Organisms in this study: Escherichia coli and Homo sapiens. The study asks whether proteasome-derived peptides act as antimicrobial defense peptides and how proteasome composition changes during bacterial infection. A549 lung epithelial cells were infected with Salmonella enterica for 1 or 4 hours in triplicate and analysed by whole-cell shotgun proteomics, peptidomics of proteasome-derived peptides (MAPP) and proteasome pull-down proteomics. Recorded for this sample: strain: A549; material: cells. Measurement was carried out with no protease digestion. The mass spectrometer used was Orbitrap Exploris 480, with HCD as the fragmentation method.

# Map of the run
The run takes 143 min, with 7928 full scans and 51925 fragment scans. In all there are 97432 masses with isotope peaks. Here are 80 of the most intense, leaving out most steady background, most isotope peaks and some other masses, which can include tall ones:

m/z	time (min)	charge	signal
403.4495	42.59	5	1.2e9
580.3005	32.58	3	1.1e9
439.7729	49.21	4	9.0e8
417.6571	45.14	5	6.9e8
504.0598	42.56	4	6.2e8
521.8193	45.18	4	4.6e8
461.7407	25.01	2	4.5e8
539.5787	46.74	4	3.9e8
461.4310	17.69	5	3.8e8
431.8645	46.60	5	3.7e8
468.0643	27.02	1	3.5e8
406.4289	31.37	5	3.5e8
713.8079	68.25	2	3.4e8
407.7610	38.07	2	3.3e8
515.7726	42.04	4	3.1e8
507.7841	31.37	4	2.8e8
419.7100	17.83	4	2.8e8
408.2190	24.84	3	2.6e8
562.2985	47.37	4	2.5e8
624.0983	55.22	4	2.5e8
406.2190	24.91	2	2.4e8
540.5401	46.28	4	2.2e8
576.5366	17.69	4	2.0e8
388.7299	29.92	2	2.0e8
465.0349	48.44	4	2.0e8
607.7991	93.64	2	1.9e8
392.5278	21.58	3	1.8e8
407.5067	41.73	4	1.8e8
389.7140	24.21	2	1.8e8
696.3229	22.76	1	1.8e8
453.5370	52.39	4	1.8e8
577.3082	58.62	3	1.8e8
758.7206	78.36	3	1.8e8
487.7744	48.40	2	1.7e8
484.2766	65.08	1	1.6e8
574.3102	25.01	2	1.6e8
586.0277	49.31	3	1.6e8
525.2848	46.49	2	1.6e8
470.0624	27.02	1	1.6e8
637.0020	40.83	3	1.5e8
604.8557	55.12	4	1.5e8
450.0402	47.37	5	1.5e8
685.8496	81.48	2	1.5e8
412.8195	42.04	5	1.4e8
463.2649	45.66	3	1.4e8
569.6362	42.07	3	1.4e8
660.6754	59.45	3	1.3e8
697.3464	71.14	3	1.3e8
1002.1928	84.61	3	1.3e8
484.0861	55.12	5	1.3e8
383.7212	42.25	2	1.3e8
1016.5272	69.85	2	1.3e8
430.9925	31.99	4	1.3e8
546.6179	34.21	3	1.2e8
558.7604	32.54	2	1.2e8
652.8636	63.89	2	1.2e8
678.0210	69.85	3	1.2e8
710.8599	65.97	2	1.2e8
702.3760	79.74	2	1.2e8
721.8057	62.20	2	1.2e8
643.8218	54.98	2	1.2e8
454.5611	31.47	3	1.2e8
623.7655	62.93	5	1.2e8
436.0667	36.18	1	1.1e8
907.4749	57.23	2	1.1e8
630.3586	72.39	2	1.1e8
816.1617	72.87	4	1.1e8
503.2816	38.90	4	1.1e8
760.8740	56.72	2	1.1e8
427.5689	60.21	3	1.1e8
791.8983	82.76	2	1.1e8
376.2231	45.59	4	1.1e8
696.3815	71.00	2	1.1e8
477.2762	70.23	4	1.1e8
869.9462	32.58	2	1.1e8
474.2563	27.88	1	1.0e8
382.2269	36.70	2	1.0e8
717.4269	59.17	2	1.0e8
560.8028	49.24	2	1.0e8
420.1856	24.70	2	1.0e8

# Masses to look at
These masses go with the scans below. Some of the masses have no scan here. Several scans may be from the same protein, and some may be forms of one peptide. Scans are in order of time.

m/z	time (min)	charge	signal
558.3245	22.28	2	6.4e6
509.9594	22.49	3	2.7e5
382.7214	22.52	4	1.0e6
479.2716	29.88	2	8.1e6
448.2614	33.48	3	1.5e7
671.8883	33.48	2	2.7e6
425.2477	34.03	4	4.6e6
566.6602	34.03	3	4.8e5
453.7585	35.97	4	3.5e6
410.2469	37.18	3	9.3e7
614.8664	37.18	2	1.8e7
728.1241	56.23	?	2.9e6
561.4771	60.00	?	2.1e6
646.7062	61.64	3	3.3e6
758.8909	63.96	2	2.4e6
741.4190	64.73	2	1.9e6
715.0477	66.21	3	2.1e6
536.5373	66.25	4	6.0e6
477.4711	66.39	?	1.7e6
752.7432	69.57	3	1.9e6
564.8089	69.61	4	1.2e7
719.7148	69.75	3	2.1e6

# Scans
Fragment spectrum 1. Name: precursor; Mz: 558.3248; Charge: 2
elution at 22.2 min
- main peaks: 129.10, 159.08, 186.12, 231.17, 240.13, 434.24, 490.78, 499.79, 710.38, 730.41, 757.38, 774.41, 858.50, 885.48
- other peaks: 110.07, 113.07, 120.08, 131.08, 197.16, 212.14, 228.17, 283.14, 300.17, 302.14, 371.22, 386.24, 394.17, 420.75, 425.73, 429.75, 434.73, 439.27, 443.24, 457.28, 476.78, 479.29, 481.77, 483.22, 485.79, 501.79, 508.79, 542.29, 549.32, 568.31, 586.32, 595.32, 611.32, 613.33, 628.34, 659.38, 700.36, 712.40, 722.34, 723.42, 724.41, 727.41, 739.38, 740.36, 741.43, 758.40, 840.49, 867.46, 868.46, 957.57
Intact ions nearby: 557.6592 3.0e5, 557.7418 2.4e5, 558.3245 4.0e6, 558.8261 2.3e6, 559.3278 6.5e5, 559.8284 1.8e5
Rank 1: GTVKAENGKLV
Confidence in the match: confident
Peaks accounted for: 131.08 is a2, 159.08 is b2, 186.12 is int(GK), 228.17 is int(VK), 231.17 is y2, 240.13 is b3-H2O, 300.17 is int(NGK), 386.24 is b4, 420.75 is y8-H2O^2+, 429.75 is y8^2+, 434.24 is b9-H2O^2+, 434.73 is b9-NH3^2+, 439.27 is b5-H2O, 443.24 is b9^2+, 457.28 is b5, 479.29 is y9^2+, 490.78 is b10-H2O^2+, 499.79 is b10^2+, 549.32 is p-H2O^2+, 568.31 is b6-H2O, 586.32 is b6, 659.38 is y6, 700.36 is b7, 712.40 is y7-H2O, 730.41 is y7, 739.38 is b8-H2O, 740.36 is b8-NH3, 757.38 is b8, 840.49 is y8-H2O, 858.50 is y8, 867.46 is b9-H2O, 868.46 is b9-NH3, 885.48 is b9, 957.57 is y9

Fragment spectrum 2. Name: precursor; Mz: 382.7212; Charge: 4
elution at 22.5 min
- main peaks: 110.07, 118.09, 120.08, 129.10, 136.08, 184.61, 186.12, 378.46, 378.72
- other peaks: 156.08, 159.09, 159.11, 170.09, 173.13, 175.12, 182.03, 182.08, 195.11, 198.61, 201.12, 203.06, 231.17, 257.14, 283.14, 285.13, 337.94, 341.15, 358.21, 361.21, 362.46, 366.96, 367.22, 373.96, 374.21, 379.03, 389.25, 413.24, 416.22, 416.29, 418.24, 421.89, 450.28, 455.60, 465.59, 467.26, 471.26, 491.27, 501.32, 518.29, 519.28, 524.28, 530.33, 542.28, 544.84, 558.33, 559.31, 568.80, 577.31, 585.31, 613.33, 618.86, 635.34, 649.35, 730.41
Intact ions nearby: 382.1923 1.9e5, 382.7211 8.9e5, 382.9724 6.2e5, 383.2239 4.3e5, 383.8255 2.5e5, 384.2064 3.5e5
Rank 1: KFHGTVKAENGKLV
Confidence in the match: confident
Peaks accounted for: 110.07 is immonium H, 118.09 is y1, 120.08 is immonium F, 198.61 is b3-NH3^2+, 231.17 is y2, 378.46 is p-NH3^4+, 378.72 is p-NH3^4+ iso1, 416.29 is y4, 418.24 is y12^3+, 467.26 is y13^3+, 530.33 is y5, 558.33 is y11^2+, 585.31 is b11^2+, 730.41 is y7

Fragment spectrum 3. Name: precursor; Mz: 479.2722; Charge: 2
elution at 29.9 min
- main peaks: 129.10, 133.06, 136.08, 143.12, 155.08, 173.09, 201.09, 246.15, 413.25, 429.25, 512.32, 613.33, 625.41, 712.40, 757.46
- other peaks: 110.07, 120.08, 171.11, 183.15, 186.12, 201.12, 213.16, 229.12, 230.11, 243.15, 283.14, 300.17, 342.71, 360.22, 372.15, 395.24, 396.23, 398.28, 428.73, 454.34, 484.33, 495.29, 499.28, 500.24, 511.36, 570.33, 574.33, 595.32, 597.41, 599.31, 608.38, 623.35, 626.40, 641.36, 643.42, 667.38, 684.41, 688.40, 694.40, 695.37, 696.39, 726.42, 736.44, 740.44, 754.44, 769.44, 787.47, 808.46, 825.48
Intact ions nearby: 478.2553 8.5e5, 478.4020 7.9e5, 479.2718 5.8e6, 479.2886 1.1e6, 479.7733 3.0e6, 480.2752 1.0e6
Rank 1: AENGKLVIN
Confidence in the match: confident
Peaks accounted for: 133.06 is y1, 173.09 is a2, 186.12 is int(GK), 201.09 is b2, 213.16 is int(LV), 229.12 is y2-NH3, 246.15 is y2, 300.17 is int(NGK), 372.15 is b4, 398.28 is int(GKLV), 413.25 is int(NGKL), 454.34 is int(KLVI), 500.24 is b5, 595.32 is b6-H2O, 613.33 is b6, 643.42 is y6, 684.41 is a7, 694.40 is b7-H2O, 695.37 is b7-NH3, 712.40 is b7, 740.44 is y7-NH3, 757.46 is y7, 808.46 is b8-NH3, 825.48 is b8

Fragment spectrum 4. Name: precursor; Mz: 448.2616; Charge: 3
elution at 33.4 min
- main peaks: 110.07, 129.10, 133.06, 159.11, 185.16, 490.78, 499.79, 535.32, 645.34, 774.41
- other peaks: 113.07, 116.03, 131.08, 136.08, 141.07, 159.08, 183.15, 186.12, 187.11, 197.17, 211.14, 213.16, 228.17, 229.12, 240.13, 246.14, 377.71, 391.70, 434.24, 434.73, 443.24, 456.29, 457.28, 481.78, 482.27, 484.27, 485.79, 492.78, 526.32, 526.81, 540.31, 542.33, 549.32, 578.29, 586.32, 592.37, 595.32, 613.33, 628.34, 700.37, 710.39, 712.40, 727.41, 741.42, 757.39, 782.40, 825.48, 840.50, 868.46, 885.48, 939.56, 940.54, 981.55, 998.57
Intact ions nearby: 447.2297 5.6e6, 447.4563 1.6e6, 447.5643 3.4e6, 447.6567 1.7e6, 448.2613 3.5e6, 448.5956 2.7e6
Compared with scan 1, this peptide measures about 227.13 Da heavier. Shared peaks include that scan's b2, b5, b6, b7, b8, b9, b9^2+ and b10^2+.
Rank 1: GTVKAENGKLVIN
Confidence in the match: confident
Peaks accounted for: 116.03 is y1-NH3, 131.08 is a2, 133.06 is y1, 141.07 is b2-H2O, 159.08 is b2, 185.16 is int(LV-CO), 186.12 is int(GK), 213.16 is int(LV), 228.17 is int(VK), 229.12 is y2-NH3, 240.13 is b3-H2O, 246.14 is y2, 434.24 is b9-H2O^2+, 434.73 is b9-NH3^2+, 443.24 is b9^2+, 457.28 is b5, 490.78 is b10-H2O^2+, 499.79 is b10^2+, 540.31 is b11-H2O^2+, 549.32 is b11^2+, 586.32 is b6, 700.37 is b7, 757.39 is b8, 868.46 is b9-NH3, 885.48 is b9, 998.57 is b10

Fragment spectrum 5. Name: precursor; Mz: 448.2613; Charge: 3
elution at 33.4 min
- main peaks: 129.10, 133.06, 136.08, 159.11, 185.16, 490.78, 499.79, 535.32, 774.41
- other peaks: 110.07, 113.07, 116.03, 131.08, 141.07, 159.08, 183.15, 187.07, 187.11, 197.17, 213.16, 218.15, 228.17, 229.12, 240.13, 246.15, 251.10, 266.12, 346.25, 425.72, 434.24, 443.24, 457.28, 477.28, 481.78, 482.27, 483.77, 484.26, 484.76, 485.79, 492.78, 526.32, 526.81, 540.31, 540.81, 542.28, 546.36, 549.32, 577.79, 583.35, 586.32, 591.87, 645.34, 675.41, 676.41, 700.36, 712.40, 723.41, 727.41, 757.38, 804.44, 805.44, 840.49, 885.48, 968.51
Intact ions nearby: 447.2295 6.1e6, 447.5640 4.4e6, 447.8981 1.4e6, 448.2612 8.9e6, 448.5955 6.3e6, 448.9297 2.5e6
The same precursor as scan 4 and at about the same time. The peaks in common include scan 4's b7, b8, b9, b9^2+, b10^2+, b11^2+, y1 and y2.
Rank 1: GTVKAENGKLVIN
Confidence in the match: confident
Peaks accounted for: 116.03 is y1-NH3, 131.08 is a2, 133.06 is y1, 141.07 is b2-H2O, 159.08 is b2, 229.12 is y2-NH3, 240.13 is b3-H2O, 246.15 is y2, 434.24 is b9-H2O^2+, 443.24 is b9^2+, 457.28 is b5, 490.78 is b10-H2O^2+, 499.79 is b10^2+, 540.31 is b11-H2O^2+, 549.32 is b11^2+, 586.32 is b6, 700.36 is b7, 757.38 is b8, 885.48 is b9

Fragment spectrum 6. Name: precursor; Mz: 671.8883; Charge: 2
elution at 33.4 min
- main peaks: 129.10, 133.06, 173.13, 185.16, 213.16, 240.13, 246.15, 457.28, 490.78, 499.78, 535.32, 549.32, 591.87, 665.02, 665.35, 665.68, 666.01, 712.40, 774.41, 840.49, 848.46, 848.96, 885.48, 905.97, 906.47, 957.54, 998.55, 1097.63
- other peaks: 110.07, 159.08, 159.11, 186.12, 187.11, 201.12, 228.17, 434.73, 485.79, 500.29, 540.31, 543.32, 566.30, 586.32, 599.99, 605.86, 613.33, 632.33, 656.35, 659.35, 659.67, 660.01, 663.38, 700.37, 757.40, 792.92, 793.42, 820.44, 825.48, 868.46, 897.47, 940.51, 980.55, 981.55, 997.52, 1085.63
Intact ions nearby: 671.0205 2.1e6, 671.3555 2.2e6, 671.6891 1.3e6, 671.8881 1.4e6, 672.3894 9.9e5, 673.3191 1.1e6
The same neutral mass as scan 5, in a different charge state and at about the same time. Recurring here: scan 5's b2, b5, b6, b9, b10^2+, b11^2+, y1 and y2.
Rank 1: GTVKAENGKLVIN
Confidence in the match: confident
Peaks accounted for: 133.06 is y1, 159.08 is b2, 240.13 is b3-H2O, 246.15 is y2, 434.73 is b9-NH3^2+, 457.28 is b5, 490.78 is b10-H2O^2+, 499.78 is b10^2+, 540.31 is b11-H2O^2+, 543.32 is y10^2+, 549.32 is b11^2+, 586.32 is b6, 605.86 is b12^2+, 663.38 is p-NH3^2+, 885.48 is b9, 940.51 is y9-NH3, 957.54 is y9, 980.55 is b10-H2O, 998.55 is b10, 1085.63 is y10, 1097.63 is b11

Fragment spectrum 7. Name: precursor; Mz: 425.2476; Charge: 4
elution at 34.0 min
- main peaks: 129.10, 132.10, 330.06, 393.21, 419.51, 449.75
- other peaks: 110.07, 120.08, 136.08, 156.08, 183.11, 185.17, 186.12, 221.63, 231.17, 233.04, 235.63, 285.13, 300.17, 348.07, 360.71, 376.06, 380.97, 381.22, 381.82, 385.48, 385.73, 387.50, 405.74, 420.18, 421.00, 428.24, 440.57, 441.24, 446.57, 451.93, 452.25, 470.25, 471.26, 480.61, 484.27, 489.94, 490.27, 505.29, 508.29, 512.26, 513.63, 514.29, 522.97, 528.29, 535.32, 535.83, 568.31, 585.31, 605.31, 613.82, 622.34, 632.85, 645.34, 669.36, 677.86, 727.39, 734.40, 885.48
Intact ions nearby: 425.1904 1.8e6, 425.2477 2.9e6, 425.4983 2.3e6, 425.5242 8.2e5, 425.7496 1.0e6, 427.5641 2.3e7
Rank 1: GKFHGTVKAENGKLVI
Confidence in the match: confident
Peaks accounted for: 110.07 is immonium H, 120.08 is immonium F, 132.10 is y1, 186.12 is b2, 231.17 is y2, 235.63 is b4^2+, 421.00 is p-NH3^4+, 428.24 is b8^2+, 452.25 is b13^3+, 470.25 is b4, 489.94 is b14^3+, 522.97 is b15^3+, 528.29 is b10^2+, 535.83 is y10^2+, 585.31 is b11^2+, 605.31 is b12-NH3^2+, 613.82 is b12^2+, 669.36 is b13-NH3^2+, 677.86 is b13^2+, 727.39 is b7, 734.40 is b14^2+

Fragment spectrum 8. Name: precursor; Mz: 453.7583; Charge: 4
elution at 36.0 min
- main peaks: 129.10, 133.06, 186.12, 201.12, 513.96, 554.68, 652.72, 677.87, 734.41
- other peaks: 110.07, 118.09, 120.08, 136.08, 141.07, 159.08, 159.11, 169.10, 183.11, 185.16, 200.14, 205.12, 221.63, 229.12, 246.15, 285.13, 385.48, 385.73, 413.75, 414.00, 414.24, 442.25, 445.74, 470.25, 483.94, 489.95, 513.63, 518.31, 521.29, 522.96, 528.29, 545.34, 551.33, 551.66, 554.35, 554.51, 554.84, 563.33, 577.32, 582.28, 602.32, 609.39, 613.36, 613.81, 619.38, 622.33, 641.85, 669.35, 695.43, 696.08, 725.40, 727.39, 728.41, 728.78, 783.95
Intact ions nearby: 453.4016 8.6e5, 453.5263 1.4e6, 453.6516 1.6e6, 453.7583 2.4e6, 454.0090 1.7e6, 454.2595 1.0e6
Against scan 7, the neutral mass is about 114.04 Da heavier. Recurring here: scan 7's b4, b7, b10^2+, b12^2+, b13^2+, b14^2+, b14^3+ and b15^3+. Shifted by that mass: scan 7's y1 to 246.15 (y2 here).
Rank 1: GKFHGTVKAENGKLVIN
Confidence in the match: confident
Peaks accounted for: 110.07 is immonium H, 120.08 is immonium F, 133.06 is y1, 169.10 is b2-NH3, 186.12 is b2, 229.12 is y2-NH3, 246.15 is y2, 442.25 is a4, 470.25 is b4, 489.95 is b14^3+, 522.96 is b15^3+, 528.29 is b10^2+, 613.81 is b12^2+, 669.35 is b13-NH3^2+, 677.87 is b13^2+, 725.40 is b14-H2O^2+, 727.39 is b7, 734.41 is b14^2+, 783.95 is b15^2+

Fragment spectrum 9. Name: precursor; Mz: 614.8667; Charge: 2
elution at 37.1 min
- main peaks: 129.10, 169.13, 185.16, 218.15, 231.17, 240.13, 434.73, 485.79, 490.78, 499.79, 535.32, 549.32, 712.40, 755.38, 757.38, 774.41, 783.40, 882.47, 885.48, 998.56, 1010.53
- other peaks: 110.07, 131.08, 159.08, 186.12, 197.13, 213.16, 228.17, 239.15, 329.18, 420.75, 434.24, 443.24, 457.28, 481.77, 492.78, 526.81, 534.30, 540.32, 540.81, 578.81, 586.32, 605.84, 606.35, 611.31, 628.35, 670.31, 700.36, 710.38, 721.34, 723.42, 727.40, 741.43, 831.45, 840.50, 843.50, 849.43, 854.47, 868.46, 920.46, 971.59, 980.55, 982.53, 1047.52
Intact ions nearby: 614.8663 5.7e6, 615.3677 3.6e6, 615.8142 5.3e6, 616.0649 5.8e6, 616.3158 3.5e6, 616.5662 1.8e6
Against scan 1, this peptide measures about 113.08 Da heavier. The peaks in common include scan 1's b2, b5, b6, b7, b8, b9, b9^2+ and b10^2+. Moved by the same mass: that scan's y7 to 843.50 (y8 here), y8 to 971.59 (y9 here).
Rank 1: GTVKAENGKLVI
Confidence in the match: confident
Peaks accounted for: 131.08 is a2, 159.08 is b2, 213.16 is y2-H2O, 231.17 is y2, 240.13 is b3-H2O, 329.18 is int(KAE), 434.24 is b9-H2O^2+, 434.73 is b9-NH3^2+, 443.24 is b9^2+, 457.28 is b5, 490.78 is b10-H2O^2+, 499.79 is b10^2+, 540.32 is b11-H2O^2+, 540.81 is b11-NH3^2+, 549.32 is b11^2+, 586.32 is b6, 606.35 is p-NH3^2+, 700.36 is b7, 757.38 is b8, 843.50 is y8, 885.48 is b9, 971.59 is y9, 980.55 is b10-H2O, 998.56 is b10

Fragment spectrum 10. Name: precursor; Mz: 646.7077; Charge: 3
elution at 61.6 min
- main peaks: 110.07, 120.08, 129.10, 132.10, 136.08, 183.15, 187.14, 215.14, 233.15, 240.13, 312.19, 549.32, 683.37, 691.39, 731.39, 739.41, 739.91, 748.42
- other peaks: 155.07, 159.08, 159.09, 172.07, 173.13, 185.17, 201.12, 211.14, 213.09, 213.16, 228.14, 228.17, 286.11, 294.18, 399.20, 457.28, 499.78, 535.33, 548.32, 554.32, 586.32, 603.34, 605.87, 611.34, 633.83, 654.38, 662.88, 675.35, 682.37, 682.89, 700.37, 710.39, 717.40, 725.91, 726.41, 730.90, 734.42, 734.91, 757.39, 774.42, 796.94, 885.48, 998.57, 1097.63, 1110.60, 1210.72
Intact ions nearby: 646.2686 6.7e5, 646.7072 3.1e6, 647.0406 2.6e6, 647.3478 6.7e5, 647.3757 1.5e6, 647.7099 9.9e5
Relative to scan 4, the neutral mass is about 595.34 Da heavier. The peaks in common include scan 4's b5, b6, b7, b8, b9, b10, b10^2+ and b11^2+.
Rank 1: GTVKAENGKLVINGNPITI
Confidence in the match: confident
Peaks accounted for: 132.10 is y1, 159.08 is b2, 172.07 is int(NG), 173.13 is int(TV-CO), 183.15 is int(PI-CO), 185.17 is int(LV-CO), 201.12 is int(TV), 211.14 is int(PI), 213.16 is int(LV), 215.14 is y2-H2O, 228.14 is int(IN), 228.17 is int(VK), 233.15 is y2, 240.13 is b3-H2O, 286.11 is int(NGN), 294.18 is int(PIT-H2O), 312.19 is int(PIT), 399.20 is int(INGN), 457.28 is b5, 499.78 is b10^2+, 549.32 is b11^2+, 586.32 is b6, 605.87 is b12^2+, 654.38 is b13-NH3^2+, 662.88 is b13^2+, 682.89 is b14-NH3^2+, 691.39 is b14^2+, 700.37 is b7, 710.39 is y7-H2O, 739.41 is b15-H2O^2+, 739.91 is b15-NH3^2+, 748.42 is b15^2+, 757.39 is b8, 796.94 is b16^2+, 885.48 is b9, 998.57 is b10, 1097.63 is b11, 1210.72 is b12

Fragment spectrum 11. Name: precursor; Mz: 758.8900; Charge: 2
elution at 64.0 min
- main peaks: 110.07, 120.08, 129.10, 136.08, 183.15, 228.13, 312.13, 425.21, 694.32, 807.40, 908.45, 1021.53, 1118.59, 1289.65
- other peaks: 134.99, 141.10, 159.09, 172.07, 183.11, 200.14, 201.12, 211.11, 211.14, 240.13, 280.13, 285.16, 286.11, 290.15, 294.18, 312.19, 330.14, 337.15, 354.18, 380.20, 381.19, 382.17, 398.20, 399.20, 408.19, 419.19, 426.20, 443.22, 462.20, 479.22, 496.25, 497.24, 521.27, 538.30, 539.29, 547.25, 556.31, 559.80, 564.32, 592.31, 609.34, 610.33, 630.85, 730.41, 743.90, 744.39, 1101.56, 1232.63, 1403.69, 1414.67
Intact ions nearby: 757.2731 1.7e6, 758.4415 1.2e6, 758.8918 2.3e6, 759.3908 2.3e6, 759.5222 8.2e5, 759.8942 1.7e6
Rank 1: INGNPITIFQERD
Confidence in the match: confident
Peaks accounted for: 120.08 is immonium F, 172.07 is int(NG), 200.14 is a2, 211.11 is b2-NH3, 228.13 is b2, 285.16 is b3, 286.11 is int(NGN), 290.15 is y2, 381.19 is b4-H2O, 382.17 is b4-NH3, 399.20 is b4, 419.19 is y3, 479.22 is b5-NH3, 496.25 is b5, 547.25 is y4, 559.80 is y9^2+, 592.31 is b6-NH3, 609.34 is b6, 694.32 is y5, 807.40 is y6, 908.45 is y7, 1021.53 is y8, 1101.56 is y9-NH3, 1118.59 is y9, 1232.63 is y10, 1289.65 is y11, 1403.69 is y12

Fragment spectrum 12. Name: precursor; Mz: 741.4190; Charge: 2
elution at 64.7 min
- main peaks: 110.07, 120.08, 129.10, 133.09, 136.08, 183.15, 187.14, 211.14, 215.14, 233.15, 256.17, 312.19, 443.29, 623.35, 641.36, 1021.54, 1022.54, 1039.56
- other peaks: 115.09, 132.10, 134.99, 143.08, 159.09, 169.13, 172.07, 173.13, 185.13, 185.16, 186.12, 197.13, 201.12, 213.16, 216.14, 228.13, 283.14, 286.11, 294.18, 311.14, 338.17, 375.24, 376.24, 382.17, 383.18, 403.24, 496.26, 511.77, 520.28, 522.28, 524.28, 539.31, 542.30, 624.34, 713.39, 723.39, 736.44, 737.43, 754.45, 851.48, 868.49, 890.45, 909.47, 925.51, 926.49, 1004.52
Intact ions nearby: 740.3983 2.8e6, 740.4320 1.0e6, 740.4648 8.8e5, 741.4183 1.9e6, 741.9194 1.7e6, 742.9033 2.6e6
Relative to scan 10, the neutral mass is about 456.28 Da lighter. The peaks in common include that scan's y1 and y2. Moved by the same mass, divided by the ion's charge: that scan's b10 to 542.30 (b5 here), b11 to 641.36 (b6 here), b12 to 754.45 (b7 here), b15^2+ to 520.28 (b10^2+ here).
Rank 1: ENGKLVINGNPITI
Confidence in the match: confident
Peaks accounted for: 132.10 is y1, 215.14 is y2-H2O, 233.15 is y2, 286.11 is int(NGN), 294.18 is int(PIT-H2O), 312.19 is int(PIT), 443.29 is y4, 511.77 is b10-NH3^2+, 520.28 is b10^2+, 524.28 is b5-H2O, 542.30 is b5, 623.35 is b6-H2O, 641.36 is b6, 736.44 is b7-H2O, 754.45 is b7, 868.49 is b8, 925.51 is b9, 1021.54 is b10-H2O, 1022.54 is b10-NH3, 1039.56 is b10

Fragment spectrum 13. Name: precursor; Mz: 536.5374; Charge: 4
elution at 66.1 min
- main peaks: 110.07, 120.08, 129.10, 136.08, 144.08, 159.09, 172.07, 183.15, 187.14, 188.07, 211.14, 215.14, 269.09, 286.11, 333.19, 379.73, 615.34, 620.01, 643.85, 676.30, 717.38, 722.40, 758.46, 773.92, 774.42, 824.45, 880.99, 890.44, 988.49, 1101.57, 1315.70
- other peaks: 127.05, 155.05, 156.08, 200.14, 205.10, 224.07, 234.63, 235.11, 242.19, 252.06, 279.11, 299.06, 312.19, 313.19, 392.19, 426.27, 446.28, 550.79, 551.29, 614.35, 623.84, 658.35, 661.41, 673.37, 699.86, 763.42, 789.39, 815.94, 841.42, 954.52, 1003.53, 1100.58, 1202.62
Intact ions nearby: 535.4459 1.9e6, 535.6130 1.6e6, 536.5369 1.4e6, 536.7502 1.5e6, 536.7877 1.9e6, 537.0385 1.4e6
Rank 1: NGNPITIFQERDPSKIKW
Confidence in the match: confident
Peaks accounted for: 120.08 is immonium F, 144.08 is a2, 155.05 is b2-NH3, 159.09 is immonium W, 172.07 is b2, 183.15 is int(PI-CO), 187.14 is int(IT-CO), 205.10 is y1, 211.14 is int(PI), 215.14 is int(IT), 242.19 is int(KI), 269.09 is b3-NH3, 286.11 is b3, 312.19 is int(PIT), 313.19 is int(PSK), 333.19 is y2, 379.73 is y6^2+, 426.27 is int(PSKI), 446.28 is y3, 620.01 is y15^3+, 643.85 is y10^2+, 661.41 is y5, 717.38 is y11^2+, 758.46 is y6, 773.92 is y12^2+, 774.42 is y12^2+ iso1, 824.45 is y13^2+, 880.99 is y14^2+

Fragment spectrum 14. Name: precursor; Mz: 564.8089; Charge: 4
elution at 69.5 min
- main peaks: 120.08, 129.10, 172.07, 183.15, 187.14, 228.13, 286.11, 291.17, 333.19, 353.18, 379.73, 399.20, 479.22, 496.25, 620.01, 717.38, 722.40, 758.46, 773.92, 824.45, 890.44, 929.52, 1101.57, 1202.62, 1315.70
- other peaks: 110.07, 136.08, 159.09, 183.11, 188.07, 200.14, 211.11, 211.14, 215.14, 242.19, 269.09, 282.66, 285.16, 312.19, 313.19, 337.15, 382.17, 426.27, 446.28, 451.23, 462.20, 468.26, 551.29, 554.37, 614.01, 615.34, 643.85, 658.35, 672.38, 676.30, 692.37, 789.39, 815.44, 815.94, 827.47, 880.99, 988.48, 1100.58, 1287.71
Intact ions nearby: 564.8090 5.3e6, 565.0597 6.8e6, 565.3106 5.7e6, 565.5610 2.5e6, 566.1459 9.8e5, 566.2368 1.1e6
Relative to scan 13, the neutral mass is about 113.09 Da heavier. Shared peaks include that scan's y6, y6^2+, y10^2+, y11^2+, y12^2+, y13^2+, y14^2+ and y15^3+. Moved by the same mass: that scan's b2 to 285.16 (b3 here), b3 to 399.20 (b4 here).
Rank 1: INGNPITIFQERDPSKIKW
Confidence in the match: confident
Peaks accounted for: 120.08 is immonium F, 159.09 is immonium W, 172.07 is int(NG), 183.15 is int(PI-CO), 187.14 is int(IT-CO), 200.14 is a2, 211.11 is b2-NH3, 211.14 is int(PI), 215.14 is int(IT), 228.13 is b2, 242.19 is int(KI), 285.16 is b3, 286.11 is int(NGN), 312.19 is int(PIT), 313.19 is int(PSK), 333.19 is y2, 379.73 is y6^2+, 399.20 is b4, 426.27 is int(PSKI), 446.28 is y3, 468.26 is a5, 479.22 is b5-NH3, 496.25 is b5, 620.01 is y15^3+, 643.85 is y10^2+, 692.37 is b12^2+, 717.38 is y11^2+, 758.46 is y6, 773.92 is y12^2+, 815.44 is y13-H2O^2+, 815.94 is y13-H2O^2+ iso1, 824.45 is y13^2+, 880.99 is y14^2+, 929.52 is y15^2+

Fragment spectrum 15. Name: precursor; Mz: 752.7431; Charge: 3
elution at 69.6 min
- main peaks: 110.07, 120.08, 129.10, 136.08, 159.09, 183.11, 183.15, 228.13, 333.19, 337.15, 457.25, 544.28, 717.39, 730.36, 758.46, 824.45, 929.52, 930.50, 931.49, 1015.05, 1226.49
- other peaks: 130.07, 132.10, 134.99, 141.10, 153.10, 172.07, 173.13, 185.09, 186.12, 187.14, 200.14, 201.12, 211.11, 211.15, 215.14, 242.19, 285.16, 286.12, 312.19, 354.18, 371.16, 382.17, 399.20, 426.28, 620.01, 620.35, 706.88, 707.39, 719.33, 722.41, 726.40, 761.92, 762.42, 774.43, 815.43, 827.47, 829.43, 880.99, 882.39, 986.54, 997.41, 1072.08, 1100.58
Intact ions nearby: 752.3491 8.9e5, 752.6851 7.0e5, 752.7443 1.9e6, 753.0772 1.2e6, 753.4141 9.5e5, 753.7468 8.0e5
The same neutral mass as scan 14, in a different charge state and at about the same time. Shared peaks include that scan's b2, b3, b4, y2, y6, y13^2+, y14^2+ and y15^2+.
Rank 1: INGNPITIFQERDPSKIKW
Confidence in the match: confident
Peaks accounted for: 120.08 is immonium F, 159.09 is immonium W, 200.14 is a2, 211.11 is b2-NH3, 228.13 is b2, 285.16 is b3, 286.12 is int(NGN), 312.19 is int(PIT), 333.19 is y2, 382.17 is b4-NH3, 399.20 is b4, 758.46 is y6, 824.45 is y13^2+, 880.99 is y14^2+, 929.52 is y15^2+, 986.54 is y16^2+, 1015.05 is y17^2+, 1072.08 is y18^2+

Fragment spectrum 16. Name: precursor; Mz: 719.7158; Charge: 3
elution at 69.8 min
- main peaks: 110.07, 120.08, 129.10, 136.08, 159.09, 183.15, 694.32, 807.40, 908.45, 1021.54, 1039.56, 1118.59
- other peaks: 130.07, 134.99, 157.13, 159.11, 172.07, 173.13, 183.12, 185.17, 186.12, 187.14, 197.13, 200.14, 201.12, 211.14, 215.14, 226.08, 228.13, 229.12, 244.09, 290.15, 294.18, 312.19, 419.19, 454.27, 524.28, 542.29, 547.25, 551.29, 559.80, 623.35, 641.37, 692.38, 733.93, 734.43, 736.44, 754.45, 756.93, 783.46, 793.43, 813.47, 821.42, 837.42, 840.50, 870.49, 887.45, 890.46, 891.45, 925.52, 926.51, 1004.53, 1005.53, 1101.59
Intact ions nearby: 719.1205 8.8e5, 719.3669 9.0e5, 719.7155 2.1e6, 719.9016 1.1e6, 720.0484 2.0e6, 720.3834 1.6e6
Compared with scan 11, this peptide measures about 640.36 Da heavier. The peaks in common include that scan's y3, y4, y5, y6, y7, y8, y9 and y9^2+. Moved by the same mass: that scan's b3 to 925.52 (b9 here), b4 to 1039.56 (b10 here).
Rank 1: ENGKLVINGNPITIFQERD
Confidence in the match: confident
Peaks accounted for: 120.08 is immonium F, 172.07 is int(NG), 183.15 is int(PI-CO), 186.12 is int(GK), 187.14 is int(IT-CO), 197.13 is int(IT-H2O), 200.14 is int(IN-CO), 211.14 is int(PI), 215.14 is int(IT), 226.08 is b2-H2O, 228.13 is int(IN), 244.09 is b2, 290.15 is y2, 294.18 is int(PIT-H2O), 312.19 is int(PIT), 419.19 is y3, 524.28 is b5-H2O, 542.29 is b5, 547.25 is y4, 559.80 is y9^2+, 623.35 is b6-H2O, 641.37 is b6, 694.32 is y5, 736.44 is b7-H2O, 754.45 is b7, 807.40 is y6, 908.45 is y7, 925.52 is b9, 1021.54 is y8, 1039.56 is b10, 1118.59 is y9

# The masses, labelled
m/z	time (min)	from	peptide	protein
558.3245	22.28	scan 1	GTVKAENGKLV	GAPDH
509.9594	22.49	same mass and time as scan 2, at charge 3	KFHGTVKAENGKLV	GAPDH
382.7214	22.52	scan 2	KFHGTVKAENGKLV	GAPDH
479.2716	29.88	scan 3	AENGKLVIN	GAPDH
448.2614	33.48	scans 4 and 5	GTVKAENGKLVIN	GAPDH
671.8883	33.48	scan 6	GTVKAENGKLVIN	GAPDH
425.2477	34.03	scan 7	GKFHGTVKAENGKLVI	GAPDH
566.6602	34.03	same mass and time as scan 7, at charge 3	GKFHGTVKAENGKLVI	GAPDH
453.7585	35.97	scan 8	GKFHGTVKAENGKLVIN	GAPDH
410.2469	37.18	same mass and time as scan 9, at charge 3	GTVKAENGKLVI	GAPDH
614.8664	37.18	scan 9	GTVKAENGKLVI	GAPDH
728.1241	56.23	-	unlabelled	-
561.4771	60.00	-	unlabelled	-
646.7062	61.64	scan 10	GTVKAENGKLVINGNPITI	GAPDH
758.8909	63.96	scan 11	INGNPITIFQERD	GAPDH
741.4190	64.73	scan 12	ENGKLVINGNPITI	GAPDH
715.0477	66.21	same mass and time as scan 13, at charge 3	NGNPITIFQERDPSKIKW	GAPDH
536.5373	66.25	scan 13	NGNPITIFQERDPSKIKW	GAPDH
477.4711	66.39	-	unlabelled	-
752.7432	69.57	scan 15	INGNPITIFQERDPSKIKW	GAPDH
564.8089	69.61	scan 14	INGNPITIFQERDPSKIKW	GAPDH
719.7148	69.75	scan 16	ENGKLVINGNPITIFQERD	GAPDH

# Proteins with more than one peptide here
- Scans 1, 2, 3, 4, 5, 6, 7, 8, 9, 10, 11, 12, 13, 14, 15 and 16: 13 peptides of Glyceraldehyde-3-phosphate dehydrogenase (GAPDH, P04406). These scans cover residues 54-87 of its 335 residues.